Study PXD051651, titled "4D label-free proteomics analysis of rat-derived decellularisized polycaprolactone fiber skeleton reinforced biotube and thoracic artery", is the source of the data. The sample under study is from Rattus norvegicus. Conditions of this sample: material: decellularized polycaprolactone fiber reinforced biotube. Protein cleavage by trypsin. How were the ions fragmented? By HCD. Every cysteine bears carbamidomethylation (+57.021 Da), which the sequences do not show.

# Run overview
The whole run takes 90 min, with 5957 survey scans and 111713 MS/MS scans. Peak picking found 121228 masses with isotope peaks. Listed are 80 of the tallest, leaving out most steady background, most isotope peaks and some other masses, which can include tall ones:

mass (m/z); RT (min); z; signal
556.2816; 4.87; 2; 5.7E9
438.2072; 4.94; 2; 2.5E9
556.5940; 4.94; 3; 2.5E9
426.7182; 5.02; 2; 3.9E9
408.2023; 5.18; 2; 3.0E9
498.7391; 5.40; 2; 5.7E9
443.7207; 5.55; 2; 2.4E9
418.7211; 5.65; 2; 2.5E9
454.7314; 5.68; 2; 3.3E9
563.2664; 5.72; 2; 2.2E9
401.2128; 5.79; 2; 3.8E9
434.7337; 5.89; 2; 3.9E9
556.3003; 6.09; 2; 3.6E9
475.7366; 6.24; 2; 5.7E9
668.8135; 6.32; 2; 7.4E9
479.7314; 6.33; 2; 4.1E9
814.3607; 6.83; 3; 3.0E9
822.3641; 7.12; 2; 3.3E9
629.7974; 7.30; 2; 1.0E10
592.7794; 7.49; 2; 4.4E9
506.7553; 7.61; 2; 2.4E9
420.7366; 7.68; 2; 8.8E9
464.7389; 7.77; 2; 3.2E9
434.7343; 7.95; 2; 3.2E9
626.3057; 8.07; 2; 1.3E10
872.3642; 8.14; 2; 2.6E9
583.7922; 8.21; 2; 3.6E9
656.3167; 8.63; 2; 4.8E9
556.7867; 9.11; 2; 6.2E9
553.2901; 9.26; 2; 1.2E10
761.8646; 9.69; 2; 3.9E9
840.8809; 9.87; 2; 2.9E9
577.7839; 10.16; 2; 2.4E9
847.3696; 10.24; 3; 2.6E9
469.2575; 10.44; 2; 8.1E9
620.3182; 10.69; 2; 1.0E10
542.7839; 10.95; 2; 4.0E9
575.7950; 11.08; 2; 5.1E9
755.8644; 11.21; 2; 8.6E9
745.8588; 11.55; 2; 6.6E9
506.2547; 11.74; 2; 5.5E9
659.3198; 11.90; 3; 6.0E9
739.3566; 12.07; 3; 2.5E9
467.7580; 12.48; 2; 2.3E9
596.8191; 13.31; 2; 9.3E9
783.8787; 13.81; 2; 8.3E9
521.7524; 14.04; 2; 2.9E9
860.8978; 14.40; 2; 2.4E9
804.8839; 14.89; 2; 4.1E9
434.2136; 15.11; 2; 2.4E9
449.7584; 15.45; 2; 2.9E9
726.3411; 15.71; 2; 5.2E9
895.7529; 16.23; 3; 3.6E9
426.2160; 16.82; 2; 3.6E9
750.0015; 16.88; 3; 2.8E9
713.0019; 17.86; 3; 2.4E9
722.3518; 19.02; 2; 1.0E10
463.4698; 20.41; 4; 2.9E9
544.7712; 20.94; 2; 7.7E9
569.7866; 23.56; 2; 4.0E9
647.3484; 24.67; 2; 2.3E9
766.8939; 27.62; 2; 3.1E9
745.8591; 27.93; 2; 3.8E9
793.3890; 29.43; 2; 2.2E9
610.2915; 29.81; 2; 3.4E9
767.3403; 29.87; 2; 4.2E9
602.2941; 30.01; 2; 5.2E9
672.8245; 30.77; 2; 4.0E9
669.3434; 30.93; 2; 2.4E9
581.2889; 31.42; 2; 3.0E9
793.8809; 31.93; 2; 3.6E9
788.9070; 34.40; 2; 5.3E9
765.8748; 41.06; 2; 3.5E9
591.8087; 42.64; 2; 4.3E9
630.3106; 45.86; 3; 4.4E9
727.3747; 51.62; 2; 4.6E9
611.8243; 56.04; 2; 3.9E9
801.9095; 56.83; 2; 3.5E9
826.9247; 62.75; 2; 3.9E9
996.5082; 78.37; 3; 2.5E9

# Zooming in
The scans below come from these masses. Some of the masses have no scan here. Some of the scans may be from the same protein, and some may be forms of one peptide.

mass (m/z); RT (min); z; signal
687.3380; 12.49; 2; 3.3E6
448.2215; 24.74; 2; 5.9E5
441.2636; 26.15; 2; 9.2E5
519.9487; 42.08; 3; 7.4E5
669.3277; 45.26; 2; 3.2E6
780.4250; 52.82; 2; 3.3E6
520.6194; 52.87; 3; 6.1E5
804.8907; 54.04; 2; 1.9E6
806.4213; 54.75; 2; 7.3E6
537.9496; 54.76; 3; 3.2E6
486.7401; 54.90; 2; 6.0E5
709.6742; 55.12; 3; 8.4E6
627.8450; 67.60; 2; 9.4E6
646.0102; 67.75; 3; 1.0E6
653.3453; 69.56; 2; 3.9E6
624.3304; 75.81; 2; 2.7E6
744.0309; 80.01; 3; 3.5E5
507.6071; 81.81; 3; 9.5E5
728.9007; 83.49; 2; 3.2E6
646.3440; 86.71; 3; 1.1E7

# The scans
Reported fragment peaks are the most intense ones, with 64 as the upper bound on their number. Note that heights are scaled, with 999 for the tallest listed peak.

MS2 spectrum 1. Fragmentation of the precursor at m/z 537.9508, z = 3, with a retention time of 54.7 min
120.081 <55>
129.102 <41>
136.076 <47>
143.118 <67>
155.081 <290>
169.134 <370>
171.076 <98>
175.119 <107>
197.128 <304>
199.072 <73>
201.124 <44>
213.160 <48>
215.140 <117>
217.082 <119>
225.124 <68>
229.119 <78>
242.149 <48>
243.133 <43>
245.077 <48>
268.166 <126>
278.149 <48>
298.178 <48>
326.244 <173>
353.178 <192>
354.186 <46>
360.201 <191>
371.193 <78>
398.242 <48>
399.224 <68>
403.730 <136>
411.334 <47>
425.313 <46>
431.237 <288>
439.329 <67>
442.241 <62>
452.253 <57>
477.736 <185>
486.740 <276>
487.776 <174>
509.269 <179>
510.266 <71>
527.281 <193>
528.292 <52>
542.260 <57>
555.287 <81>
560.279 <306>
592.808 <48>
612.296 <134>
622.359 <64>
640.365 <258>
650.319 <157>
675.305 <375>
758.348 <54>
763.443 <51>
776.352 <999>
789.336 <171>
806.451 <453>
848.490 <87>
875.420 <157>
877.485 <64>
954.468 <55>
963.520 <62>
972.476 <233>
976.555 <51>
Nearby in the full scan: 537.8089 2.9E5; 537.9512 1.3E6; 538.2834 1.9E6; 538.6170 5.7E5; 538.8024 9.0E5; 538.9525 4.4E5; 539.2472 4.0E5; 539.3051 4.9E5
Match: ELQVGIPVTDEAGQR (high)
Matched peaks: {"internal PV-CO": 169.134, "y1+": 175.119, "internal PV": 197.128, "internal TD-H2O": 199.072, "internal VT": 201.124, "a2+": 215.140, "internal TD": 217.082, "b2-H2O+": 225.124, "internal LQ": 242.149, "b2+": 243.133, "internal DE": 245.077, "internal GIP": 268.166, "internal PVT": 298.178, "b3-H2O+": 353.178, "y3+": 360.201, "b3+": 371.193, "internal LQVG": 398.242, "y4+": 431.237, "b4-H2O+": 452.253, "y9-H2O++": 477.736, "y9++": 486.740, "b5-H2O+": 509.269, "b5+": 527.281, "y5+": 560.279, "b6-H2O+": 622.359, "b6+": 640.365, "y6+": 675.305, "y7-H2O+": 758.348, "y7+": 776.352, "y8+": 875.420, "y9-H2O+": 954.468, "y9+": 972.476}

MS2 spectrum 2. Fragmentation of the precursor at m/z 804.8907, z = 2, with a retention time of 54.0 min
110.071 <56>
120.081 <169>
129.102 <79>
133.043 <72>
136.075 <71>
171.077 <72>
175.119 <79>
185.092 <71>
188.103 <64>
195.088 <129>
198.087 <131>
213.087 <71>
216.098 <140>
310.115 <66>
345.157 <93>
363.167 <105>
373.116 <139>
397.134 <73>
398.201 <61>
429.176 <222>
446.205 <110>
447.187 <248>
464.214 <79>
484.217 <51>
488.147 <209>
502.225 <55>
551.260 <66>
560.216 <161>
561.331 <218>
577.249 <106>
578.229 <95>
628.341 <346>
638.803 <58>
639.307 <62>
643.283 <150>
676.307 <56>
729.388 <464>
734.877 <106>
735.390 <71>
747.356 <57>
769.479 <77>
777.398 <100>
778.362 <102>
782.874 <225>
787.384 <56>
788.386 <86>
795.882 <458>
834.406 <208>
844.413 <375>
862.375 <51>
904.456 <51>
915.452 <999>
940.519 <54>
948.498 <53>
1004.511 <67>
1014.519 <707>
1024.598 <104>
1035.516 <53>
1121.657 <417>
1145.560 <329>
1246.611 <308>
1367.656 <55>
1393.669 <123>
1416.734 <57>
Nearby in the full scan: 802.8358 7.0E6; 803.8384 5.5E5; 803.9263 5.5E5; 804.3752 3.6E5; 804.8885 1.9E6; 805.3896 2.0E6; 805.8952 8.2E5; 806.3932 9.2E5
Match: QSFTMVADTPENLR (high)
Matched peaks: {"F immonium": 120.081, "y1+": 175.119, "a2+": 188.103, "b2-H2O+": 198.087, "b2+": 216.098, "b3-H2O+": 345.157, "b3+": 363.167, "b4-H2O+": 446.205, "b4-NH3+": 447.187, "b4+": 464.214, "b5-H2O+": 577.249, "b5-NH3+": 578.229, "y5+": 628.341, "b6-H2O+": 676.307, "y6+": 729.388, "b7-H2O+": 747.356, "precursor-H2O++": 795.882, "y7+": 844.413, "b8-H2O+": 862.375, "y8+": 915.452, "y9+": 1014.519, "y10+": 1145.560, "y11+": 1246.611, "y12+": 1393.669}
Probable co-eluting peptide: DPCDPPGTPEAIIVK (2+, m/z 804.90): b2+ 213.087, b3+ 373.116, b4+ 488.147, y7+ 769.479, y10+ 1024.598, y11+ 1121.657

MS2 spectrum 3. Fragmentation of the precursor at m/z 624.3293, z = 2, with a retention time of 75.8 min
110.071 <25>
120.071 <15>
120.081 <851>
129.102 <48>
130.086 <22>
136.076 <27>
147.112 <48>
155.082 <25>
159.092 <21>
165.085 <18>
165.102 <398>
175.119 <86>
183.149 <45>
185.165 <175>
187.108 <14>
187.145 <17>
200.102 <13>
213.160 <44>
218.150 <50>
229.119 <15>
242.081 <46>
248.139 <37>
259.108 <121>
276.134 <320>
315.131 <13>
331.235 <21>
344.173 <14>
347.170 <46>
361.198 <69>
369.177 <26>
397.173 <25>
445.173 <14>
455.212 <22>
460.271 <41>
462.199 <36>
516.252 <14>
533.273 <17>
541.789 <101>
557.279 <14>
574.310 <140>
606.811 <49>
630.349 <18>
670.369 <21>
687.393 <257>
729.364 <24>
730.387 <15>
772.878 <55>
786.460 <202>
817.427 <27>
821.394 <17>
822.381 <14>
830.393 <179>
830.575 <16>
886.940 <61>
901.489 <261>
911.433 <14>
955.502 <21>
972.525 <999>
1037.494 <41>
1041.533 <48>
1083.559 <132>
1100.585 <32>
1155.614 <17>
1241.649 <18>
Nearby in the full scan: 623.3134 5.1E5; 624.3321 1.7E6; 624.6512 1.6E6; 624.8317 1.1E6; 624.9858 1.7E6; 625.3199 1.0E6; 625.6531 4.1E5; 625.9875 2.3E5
Match: FQADVLNVWR (high)
Matched peaks: {"F immonium": 120.081, "W immonium": 159.092, "y1+": 175.119, "internal VL-CO": 185.165, "internal QA": 200.102, "internal VL": 213.160, "a2+": 248.139, "b2-NH3+": 259.108, "b2+": 276.134, "internal QAD": 315.131, "y2-NH3+": 344.173, "b3+": 347.170, "y2+": 361.198, "b4-NH3+": 445.173, "y3+": 460.271, "b4+": 462.199, "y9-H2O++": 541.789, "y4-NH3+": 557.279, "y4+": 574.310, "y5-NH3+": 670.369, "y5+": 687.393, "y6+": 786.460, "y7+": 901.489, "y8-NH3+": 955.502, "y8+": 972.525, "y9-NH3+": 1083.559, "y9+": 1100.585}

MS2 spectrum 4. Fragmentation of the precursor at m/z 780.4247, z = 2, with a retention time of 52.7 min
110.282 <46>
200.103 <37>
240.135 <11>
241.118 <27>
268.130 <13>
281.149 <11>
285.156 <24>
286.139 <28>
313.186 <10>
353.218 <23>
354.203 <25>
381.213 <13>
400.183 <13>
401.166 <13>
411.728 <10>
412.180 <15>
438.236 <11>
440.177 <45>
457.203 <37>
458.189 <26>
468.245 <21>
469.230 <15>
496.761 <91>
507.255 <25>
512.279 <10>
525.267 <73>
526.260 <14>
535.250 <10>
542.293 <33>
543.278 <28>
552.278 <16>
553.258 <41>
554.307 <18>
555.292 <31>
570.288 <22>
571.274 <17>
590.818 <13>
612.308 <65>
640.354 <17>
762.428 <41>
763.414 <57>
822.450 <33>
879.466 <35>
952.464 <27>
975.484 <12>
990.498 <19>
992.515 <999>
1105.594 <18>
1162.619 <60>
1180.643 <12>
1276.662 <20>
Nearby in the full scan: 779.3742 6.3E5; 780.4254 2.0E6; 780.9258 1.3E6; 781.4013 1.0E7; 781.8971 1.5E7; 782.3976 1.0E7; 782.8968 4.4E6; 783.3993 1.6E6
Match: AQIQAQKPSIDVVY (fairly high)
Matched peaks: {"b2+": 200.103, "y2+": 281.149, "b3+": 313.186, "b9-NH3++": 468.245, "b5+": 512.279, "b11++": 590.818, "b11-H2O+": 1162.619}

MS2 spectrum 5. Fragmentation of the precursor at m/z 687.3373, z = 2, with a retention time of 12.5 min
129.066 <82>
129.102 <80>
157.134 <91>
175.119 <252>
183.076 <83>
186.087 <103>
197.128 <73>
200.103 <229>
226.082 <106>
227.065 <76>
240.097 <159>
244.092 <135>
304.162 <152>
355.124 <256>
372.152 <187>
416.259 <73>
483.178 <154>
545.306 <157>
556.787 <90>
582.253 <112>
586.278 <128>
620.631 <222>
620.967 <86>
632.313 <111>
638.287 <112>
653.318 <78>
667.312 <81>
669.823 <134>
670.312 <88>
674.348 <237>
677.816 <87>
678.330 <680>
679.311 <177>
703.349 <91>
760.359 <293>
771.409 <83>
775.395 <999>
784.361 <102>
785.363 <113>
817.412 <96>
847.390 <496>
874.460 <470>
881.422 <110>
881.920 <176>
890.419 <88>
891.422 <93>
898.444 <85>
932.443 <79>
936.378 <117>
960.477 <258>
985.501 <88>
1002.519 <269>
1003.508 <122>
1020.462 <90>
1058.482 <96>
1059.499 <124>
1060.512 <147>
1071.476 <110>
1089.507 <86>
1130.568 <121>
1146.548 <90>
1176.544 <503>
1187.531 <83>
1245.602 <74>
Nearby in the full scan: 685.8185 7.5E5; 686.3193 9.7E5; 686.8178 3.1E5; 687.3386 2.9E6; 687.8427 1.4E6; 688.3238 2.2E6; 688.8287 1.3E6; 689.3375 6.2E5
Match: QDQQVTEEQLR (high)
Matched peaks: {"y1+": 175.119, "b2-H2O+": 226.082, "b2-NH3+": 227.065, "b2+": 244.092, "b3-NH3+": 355.124, "b3+": 372.152, "y3+": 416.259, "b4-NH3+": 483.178, "y4+": 545.306, "y9-H2O++": 556.787, "b5-NH3+": 582.253, "y5+": 674.348, "precursor-H2O++": 678.330, "y6+": 775.395, "y7+": 874.460, "y8-NH3+": 985.501, "y8+": 1002.519, "y9+": 1130.568, "y10+": 1245.602}
Probable co-eluting peptide: AQSELSGAADEAAR (2+, m/z 688.32): b2+ 200.103, y8+ 760.359, y9+ 847.390, y10+ 960.477, y12+ 1176.544

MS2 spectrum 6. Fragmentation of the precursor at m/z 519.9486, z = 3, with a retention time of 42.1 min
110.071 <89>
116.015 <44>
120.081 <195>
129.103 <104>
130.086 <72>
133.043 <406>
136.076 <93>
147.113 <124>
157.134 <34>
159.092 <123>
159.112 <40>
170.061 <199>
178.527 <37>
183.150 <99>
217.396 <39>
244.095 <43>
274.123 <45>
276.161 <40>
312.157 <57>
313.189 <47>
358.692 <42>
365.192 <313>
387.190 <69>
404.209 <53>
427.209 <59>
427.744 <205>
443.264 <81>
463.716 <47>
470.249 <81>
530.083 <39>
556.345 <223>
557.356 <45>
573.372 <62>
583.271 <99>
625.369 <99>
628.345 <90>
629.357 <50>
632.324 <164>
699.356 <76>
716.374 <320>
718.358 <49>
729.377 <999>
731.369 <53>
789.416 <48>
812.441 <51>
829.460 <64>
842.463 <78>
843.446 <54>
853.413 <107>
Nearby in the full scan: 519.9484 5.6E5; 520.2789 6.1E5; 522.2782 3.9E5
Match: KVQSLCLPLDQEK (high)
Matched peaks: {"y1-H2O+": 129.103, "y1-NH3+": 130.086, "C(cam) immonium": 133.043, "y1+": 147.113, "internal DQ": 244.095, "internal LC": 274.123, "b6++": 358.692, "y6++": 365.192, "y3-NH3+": 387.190, "y3+": 404.209, "b4+": 443.264, "b5+": 556.345, "internal PLDQE": 583.271, "y5+": 632.324, "b6+": 716.374, "y6+": 729.377, "b7+": 829.460, "y7+": 842.463}

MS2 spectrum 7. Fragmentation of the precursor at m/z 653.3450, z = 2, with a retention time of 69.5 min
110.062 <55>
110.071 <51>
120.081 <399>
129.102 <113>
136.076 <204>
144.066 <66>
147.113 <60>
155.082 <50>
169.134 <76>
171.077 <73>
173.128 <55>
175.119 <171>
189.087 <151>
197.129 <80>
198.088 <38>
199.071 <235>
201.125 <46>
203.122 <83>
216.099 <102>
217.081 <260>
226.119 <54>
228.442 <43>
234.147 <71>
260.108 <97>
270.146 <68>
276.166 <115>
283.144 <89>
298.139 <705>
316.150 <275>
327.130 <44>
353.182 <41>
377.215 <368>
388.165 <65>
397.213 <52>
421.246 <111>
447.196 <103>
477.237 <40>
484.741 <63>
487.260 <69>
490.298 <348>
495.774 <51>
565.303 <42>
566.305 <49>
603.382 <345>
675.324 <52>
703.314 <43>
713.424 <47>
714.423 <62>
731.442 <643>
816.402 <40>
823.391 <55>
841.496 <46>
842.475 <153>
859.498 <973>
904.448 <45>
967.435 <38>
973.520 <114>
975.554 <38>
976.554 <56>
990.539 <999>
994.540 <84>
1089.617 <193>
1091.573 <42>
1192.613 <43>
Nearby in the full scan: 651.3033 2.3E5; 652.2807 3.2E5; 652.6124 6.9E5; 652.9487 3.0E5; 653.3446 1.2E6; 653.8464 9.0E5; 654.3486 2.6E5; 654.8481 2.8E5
Match: DTVMQQLLTTR (high)
Matched peaks: {"internal TV-CO": 173.128, "y1+": 175.119, "a2+": 189.087, "b2-H2O+": 199.071, "internal TV": 201.125, "b2+": 217.081, "internal MQ": 260.108, "y2+": 276.166, "b3-H2O+": 298.139, "b3+": 316.150, "y3+": 377.215, "internal MQQ": 388.165, "y7-H2O++": 421.246, "b4+": 447.196, "y8-NH3++": 487.260, "y4+": 490.298, "y8++": 495.774, "y5+": 603.382, "b6+": 703.314, "y6-H2O+": 713.424, "y6+": 731.442, "y7-H2O+": 841.496, "y7-NH3+": 842.475, "y7+": 859.498, "y8-NH3+": 973.520, "y8+": 990.539, "y9+": 1089.617}

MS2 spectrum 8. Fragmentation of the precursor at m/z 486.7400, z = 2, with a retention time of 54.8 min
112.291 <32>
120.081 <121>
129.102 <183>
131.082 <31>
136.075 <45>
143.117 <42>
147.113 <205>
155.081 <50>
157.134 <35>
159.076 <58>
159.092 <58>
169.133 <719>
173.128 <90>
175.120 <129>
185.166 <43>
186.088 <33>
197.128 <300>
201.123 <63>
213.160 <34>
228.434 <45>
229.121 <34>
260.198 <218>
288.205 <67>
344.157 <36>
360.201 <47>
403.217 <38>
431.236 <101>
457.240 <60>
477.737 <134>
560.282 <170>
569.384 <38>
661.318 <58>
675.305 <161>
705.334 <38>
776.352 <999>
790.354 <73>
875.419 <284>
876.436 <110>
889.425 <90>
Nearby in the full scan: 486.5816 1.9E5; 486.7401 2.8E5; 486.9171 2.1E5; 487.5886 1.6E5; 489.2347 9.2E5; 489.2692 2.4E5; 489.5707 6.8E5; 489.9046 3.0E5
Relative to scan 1, this peptide measures about 639.37 Da lighter. Shared peaks include scan 1's y1+, y3+, y4+, y5+, y6+, y7+ and y8+.
Match: PVTDEAGQR (high)
Matched peaks: {"a2+": 169.133, "internal VT-CO": 173.128, "y1+": 175.120, "internal GQ": 186.088, "b2+": 197.128, "internal VT": 201.123, "y3+": 360.201, "y4+": 431.236, "precursor-H2O++": 477.737, "y5+": 560.282, "y6+": 675.305, "y7+": 776.352, "y8+": 875.419}

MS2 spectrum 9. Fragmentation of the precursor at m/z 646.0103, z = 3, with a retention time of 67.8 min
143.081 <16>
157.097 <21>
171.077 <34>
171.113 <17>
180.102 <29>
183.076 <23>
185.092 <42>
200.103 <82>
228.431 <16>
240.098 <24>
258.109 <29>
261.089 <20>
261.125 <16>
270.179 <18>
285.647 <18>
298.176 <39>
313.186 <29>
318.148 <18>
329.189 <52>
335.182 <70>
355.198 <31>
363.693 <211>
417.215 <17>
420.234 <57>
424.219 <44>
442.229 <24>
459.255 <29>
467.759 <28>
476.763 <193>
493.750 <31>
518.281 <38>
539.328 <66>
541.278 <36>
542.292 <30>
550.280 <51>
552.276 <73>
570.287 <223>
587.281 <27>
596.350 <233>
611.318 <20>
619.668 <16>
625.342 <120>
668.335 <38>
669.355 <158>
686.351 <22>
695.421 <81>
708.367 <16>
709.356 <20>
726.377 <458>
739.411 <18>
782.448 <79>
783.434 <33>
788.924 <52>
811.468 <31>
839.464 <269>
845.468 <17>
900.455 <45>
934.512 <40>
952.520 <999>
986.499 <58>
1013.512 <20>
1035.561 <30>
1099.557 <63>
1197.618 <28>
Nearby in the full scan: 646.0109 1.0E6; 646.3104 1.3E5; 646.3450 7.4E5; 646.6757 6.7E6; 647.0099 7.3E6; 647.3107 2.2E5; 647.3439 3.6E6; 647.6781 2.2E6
Match: AQILAQNPSIDVVYYNK (fairly high)
Matched peaks: {"b2-NH3+": 183.076, "b2+": 200.103, "b3+": 313.186, "y3+": 424.219, "y4+": 587.281, "y5+": 686.351, "b7+": 739.411, "y7+": 900.455, "y10+": 1197.618}

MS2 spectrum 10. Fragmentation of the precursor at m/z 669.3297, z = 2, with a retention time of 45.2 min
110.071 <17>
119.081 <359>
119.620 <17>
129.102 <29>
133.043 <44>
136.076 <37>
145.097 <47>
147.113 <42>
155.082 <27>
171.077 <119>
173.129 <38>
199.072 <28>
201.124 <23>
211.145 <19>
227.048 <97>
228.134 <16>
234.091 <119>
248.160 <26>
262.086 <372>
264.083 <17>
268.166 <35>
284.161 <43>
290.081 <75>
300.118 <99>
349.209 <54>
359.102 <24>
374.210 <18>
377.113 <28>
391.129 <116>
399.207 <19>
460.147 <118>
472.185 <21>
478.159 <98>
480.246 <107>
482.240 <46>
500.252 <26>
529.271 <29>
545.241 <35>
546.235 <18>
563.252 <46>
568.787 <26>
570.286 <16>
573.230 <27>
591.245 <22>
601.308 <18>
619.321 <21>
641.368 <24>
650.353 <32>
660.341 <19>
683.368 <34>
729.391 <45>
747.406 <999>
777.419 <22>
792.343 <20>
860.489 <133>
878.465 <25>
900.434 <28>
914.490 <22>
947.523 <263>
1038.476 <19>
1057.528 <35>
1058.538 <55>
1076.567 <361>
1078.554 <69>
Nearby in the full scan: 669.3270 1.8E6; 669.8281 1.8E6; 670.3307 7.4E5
Match: TCESLPGIMTTK (fairly high)
Matched peaks: {"y1-H2O+": 129.102, "C(cam) immonium": 133.043, "y1+": 147.113, "internal PG": 155.082, "internal SL-CO": 173.129, "internal SL": 201.124, "internal LP": 211.145, "a2+": 234.091, "y2+": 248.160, "b2+": 262.086, "internal LPG": 268.166, "internal CE": 290.081, "y3+": 349.209, "internal CES-H2O": 359.102, "y7++": 374.210, "internal CES": 377.113, "b3+": 391.129, "internal PGIM": 399.207, "b4-H2O+": 460.147, "b4+": 478.159, "y4+": 480.246, "internal PGIMT": 500.252, "a5+": 563.252, "b5-H2O+": 573.230, "b5+": 591.245, "y6+": 650.353, "y7-H2O+": 729.391, "y7+": 747.406, "y8+": 860.489, "y9+": 947.523, "y10+": 1076.567}

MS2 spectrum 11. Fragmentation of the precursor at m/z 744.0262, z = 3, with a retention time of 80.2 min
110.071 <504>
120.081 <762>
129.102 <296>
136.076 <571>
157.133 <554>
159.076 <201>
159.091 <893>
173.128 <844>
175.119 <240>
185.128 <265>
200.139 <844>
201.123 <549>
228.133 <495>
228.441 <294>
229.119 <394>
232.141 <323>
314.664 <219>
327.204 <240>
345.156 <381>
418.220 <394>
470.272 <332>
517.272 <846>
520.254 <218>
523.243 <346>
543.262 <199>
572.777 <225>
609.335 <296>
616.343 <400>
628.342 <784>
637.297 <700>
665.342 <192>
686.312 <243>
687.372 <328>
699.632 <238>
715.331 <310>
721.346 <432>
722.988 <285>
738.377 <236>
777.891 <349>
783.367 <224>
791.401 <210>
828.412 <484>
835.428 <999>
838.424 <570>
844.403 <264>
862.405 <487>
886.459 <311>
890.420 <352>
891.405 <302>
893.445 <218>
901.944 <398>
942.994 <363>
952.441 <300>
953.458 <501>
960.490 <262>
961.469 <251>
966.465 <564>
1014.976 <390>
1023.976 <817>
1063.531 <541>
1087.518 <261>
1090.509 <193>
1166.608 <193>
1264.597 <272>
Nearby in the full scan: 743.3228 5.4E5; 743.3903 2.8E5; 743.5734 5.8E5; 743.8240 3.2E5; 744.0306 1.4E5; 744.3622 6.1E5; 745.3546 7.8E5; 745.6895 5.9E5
Match: SLDNIGYHYSLMPEFSSLR selected as M+1 (fairly high)
Matched peaks: {"H immonium": 110.071, "F immonium": 120.081, "Y immonium": 136.076, "a2+": 173.128, "y1+": 175.119, "b2+": 201.123, "y7++": 418.220, "b9-H2O++": 523.243, "y5+": 609.335, "y6-NH3+": 721.346, "y6+": 738.377, "y7+": 835.428, "y8+": 966.465, "y17++": 1014.976}

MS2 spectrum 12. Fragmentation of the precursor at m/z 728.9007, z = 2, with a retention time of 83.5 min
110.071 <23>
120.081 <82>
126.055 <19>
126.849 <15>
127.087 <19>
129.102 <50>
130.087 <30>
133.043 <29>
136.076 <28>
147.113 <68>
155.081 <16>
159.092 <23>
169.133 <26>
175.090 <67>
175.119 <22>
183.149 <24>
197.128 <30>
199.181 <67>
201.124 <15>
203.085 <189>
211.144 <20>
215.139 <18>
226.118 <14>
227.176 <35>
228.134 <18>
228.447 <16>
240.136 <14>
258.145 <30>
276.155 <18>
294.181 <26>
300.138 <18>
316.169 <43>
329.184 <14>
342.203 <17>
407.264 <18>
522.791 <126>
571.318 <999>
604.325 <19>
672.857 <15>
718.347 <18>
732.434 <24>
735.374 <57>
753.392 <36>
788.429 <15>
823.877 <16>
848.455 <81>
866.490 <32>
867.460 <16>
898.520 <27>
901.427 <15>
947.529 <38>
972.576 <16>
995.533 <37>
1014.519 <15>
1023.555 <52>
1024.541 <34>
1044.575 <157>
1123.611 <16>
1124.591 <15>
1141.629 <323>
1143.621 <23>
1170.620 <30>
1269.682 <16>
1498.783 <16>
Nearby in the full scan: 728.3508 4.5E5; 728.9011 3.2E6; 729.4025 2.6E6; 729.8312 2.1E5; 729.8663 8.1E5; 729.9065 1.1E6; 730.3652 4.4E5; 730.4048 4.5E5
Match: MAIPPVIMNTLEK (high)
Matched peaks: {"y1-H2O+": 129.102, "y1-NH3+": 130.087, "y1+": 147.113, "internal PV-CO": 169.133, "a2+": 175.090, "internal IP-CO": 183.149, "internal PV": 197.128, "b2+": 203.085, "internal IP": 211.144, "internal TL": 215.139, "y2-H2O+": 258.145, "y2+": 276.155, "internal PPV": 294.181, "b3+": 316.169, "internal NTL": 329.184, "internal IPPV": 407.264, "y9++": 522.791, "y10++": 571.318, "y5+": 604.325, "y6-NH3+": 718.347, "y6+": 735.374, "y7+": 848.455, "y8+": 947.529, "y9+": 1044.575, "y10-H2O+": 1123.611, "y10+": 1141.629}

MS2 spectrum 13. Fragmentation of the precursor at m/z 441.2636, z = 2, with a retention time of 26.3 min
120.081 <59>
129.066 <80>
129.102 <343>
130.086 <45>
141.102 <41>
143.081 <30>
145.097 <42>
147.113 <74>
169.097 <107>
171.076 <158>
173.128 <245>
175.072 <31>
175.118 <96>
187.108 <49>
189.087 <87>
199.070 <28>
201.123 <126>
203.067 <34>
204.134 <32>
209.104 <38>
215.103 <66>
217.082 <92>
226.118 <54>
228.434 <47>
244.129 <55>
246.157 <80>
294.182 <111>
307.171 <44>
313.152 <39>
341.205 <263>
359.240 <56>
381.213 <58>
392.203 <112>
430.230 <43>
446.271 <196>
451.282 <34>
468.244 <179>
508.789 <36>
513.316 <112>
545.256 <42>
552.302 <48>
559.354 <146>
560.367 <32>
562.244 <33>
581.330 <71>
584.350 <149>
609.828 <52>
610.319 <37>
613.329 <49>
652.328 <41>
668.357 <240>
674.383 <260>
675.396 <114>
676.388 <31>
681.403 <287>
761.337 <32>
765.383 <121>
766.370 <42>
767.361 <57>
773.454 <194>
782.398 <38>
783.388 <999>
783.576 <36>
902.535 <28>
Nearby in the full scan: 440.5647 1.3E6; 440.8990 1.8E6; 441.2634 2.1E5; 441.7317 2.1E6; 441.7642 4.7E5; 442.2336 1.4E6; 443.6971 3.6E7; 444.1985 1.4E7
Match: SLPAIQPR (fairly high)
Matched peaks: {"a2+": 173.128, "y1+": 175.118, "b2+": 201.123, "y6++": 341.205, "y4+": 513.316, "y5+": 584.350, "y6+": 681.403}

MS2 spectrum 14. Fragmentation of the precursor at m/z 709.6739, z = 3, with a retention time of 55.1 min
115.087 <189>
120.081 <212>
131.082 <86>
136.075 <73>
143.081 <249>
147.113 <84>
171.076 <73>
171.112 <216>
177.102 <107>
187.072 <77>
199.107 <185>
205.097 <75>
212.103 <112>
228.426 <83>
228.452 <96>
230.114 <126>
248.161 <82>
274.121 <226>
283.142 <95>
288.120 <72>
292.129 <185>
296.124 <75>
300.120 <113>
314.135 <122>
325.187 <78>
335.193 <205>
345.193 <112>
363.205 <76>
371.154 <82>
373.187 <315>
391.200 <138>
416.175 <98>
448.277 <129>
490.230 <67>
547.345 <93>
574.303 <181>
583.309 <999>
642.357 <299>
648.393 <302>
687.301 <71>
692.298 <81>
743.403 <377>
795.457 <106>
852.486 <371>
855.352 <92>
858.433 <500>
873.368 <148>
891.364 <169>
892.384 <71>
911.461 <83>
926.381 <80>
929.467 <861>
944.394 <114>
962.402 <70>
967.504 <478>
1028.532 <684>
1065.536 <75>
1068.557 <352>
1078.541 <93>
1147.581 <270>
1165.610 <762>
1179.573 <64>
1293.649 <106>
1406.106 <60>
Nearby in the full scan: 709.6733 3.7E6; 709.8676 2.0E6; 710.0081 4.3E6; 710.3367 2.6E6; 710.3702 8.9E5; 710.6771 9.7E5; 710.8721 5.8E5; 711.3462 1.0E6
Match: AASADSTTEGAPTDGFTVLSTK (high)
Matched peaks: {"a2+": 115.087, "F immonium": 120.081, "b2+": 143.081, "y1+": 147.113, "internal PT-CO": 171.112, "internal AD": 187.072, "internal PT": 199.107, "b3-H2O+": 212.103, "b3+": 230.114, "y2+": 248.161, "b4-H2O+": 283.142, "internal TEG": 288.120, "internal PTD-H2O": 296.124, "internal PTD": 314.135, "y3+": 335.193, "internal PTDG": 371.154, "b5+": 416.175, "y4+": 448.277, "y5+": 547.345, "y11-H2O++": 574.303, "y11++": 583.309, "y6+": 648.393, "b8-H2O+": 687.301, "y7+": 795.457, "y8+": 852.486, "b10-H2O+": 873.368, "b10+": 891.364, "b11-H2O+": 944.394, "b11+": 962.402, "y9+": 967.504, "y10+": 1068.557, "y11+": 1165.610}
Probable co-eluting peptide: GFSVVADTPELQR (2+, m/z 709.87): b2+ 205.097, b3+ 292.129, b4+ 391.200, y5+ 642.357, y6+ 743.403, y7+ 858.433, y8+ 929.467, y9+ 1028.532

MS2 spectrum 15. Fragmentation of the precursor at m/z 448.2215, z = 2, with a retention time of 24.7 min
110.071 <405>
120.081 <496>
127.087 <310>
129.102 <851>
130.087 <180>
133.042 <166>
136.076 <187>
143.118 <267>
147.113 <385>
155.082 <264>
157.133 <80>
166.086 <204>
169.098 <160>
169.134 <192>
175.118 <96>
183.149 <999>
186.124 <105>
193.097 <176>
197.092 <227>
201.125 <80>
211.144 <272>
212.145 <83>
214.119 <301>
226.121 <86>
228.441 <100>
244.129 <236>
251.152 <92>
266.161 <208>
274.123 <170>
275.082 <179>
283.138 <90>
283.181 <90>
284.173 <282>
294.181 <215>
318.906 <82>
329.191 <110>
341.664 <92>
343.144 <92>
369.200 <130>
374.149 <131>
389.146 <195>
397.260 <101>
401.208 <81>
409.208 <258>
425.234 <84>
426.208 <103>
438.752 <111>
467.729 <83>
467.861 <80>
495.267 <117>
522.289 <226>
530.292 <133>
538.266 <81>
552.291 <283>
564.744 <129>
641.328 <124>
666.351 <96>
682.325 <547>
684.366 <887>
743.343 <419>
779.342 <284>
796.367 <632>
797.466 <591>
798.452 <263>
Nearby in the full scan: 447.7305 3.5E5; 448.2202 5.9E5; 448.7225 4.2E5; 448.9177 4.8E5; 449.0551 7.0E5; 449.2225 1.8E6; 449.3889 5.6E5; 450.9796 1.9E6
Match: VNCLDKF (high)
Matched peaks: {"F immonium": 120.081, "C(cam) immonium": 133.042, "y1+": 166.086, "a2+": 186.124, "b2-NH3+": 197.092, "b2+": 214.119, "y2+": 294.181, "y5++": 341.664, "b3+": 374.149, "y3+": 409.208, "y4+": 522.289, "y5+": 682.325, "y6-NH3+": 779.342, "y6+": 796.367}

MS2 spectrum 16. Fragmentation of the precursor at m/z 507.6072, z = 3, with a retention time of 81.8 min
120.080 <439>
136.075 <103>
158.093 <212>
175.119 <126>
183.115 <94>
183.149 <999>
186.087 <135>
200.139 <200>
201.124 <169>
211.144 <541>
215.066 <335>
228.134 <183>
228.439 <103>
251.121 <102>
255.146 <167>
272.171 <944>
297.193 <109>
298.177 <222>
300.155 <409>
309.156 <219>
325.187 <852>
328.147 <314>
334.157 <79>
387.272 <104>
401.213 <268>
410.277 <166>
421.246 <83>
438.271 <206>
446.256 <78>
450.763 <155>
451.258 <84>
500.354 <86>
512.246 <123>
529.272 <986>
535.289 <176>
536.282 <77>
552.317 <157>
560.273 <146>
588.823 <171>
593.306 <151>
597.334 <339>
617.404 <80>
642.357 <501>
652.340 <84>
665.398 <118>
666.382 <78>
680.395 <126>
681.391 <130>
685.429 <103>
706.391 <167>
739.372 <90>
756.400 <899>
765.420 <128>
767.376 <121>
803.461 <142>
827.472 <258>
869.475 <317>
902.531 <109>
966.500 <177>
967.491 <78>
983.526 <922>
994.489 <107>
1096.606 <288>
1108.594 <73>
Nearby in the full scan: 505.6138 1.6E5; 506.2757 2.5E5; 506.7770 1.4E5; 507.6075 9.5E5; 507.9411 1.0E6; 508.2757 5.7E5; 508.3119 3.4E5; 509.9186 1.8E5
Match: (ac)-GDLPLNINIQEPR (high)
Matched peaks: {"y1-NH3+": 158.093, "y1+": 175.119, "internal LP-CO": 183.149, "internal LN-CO": 200.139, "internal LP": 211.144, "b2+": 215.066, "internal LN": 228.134, "y2-NH3+": 255.146, "y2+": 272.171, "a3+": 300.155, "internal PLN": 325.187, "b3+": 328.147, "y3+": 401.213, "internal LPLN": 438.271, "y4-NH3+": 512.246, "y4+": 529.272, "internal PLNIN": 552.317, "y10-NH3++": 588.823, "y10++": 597.334, "y5+": 642.357, "internal PLNINI": 665.398, "y6-NH3+": 739.372, "y6+": 756.400, "b7+": 765.420, "y7+": 869.475, "y8-NH3+": 966.500, "y8+": 983.526, "y9+": 1096.606}

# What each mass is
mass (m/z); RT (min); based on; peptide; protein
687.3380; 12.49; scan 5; QDQQVTEEQLR; Plvap
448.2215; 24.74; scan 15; VNCLDKF; Lasp1
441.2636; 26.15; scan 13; SLPAIQPR; Plvap
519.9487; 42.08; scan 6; KVQSLCLPLDQEK; Plvap
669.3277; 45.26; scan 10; TCESLPGIMTTK; Plvap
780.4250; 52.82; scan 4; AQIQAQKPSIDVVY; Sfxn3
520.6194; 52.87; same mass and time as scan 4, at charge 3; AQIQAQKPSIDVVY; Sfxn3
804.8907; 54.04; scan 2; QSFTMVADTPENLR; Lasp1
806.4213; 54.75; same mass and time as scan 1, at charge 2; ELQVGIPVTDEAGQR; Sfxn3
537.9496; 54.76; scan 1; ELQVGIPVTDEAGQR; Sfxn3
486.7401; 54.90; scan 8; PVTDEAGQR; Sfxn3
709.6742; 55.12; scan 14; AASADSTTEGAPTDGFTVLSTK; Macroh2a1
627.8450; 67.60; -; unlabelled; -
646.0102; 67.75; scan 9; AQILAQNPSIDVVYYNK; a variant or close relative of Sfxn3
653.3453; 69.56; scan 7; DTVMQQLLTTR; Plvap
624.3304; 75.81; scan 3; FQADVLNVWR; Plvap
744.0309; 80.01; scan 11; SLDNIGYHYSLMPEFSSLR selected as M+1; Plvap
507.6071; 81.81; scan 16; (ac)-GDLPLNINIQEPR; Sfxn3
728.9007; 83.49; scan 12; MAIPPVIMNTLEK; Sfxn3
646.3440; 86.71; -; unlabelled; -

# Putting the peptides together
- Scans 1, 4, 8, 9, 12 and 16: 6 peptides of Sideroflexin-3 (Sfxn3, Q9JHY2) or of its close relatives.
- Scans 2 and 15: 2 peptides of LIM and SH3 domain protein 1 (Lasp1, Q99MZ8). These scans cover residues 18-24 and 60-73 of its 263 residues.
- Scans 3, 5, 6, 7, 10, 11 and 13: 7 peptides of Plasmalemma vesicle-associated protein (Plvap, Q9WV78). These scans cover residues 95-105, 208-241, 248-266, 268-279 and 391-398 of its 438 residues.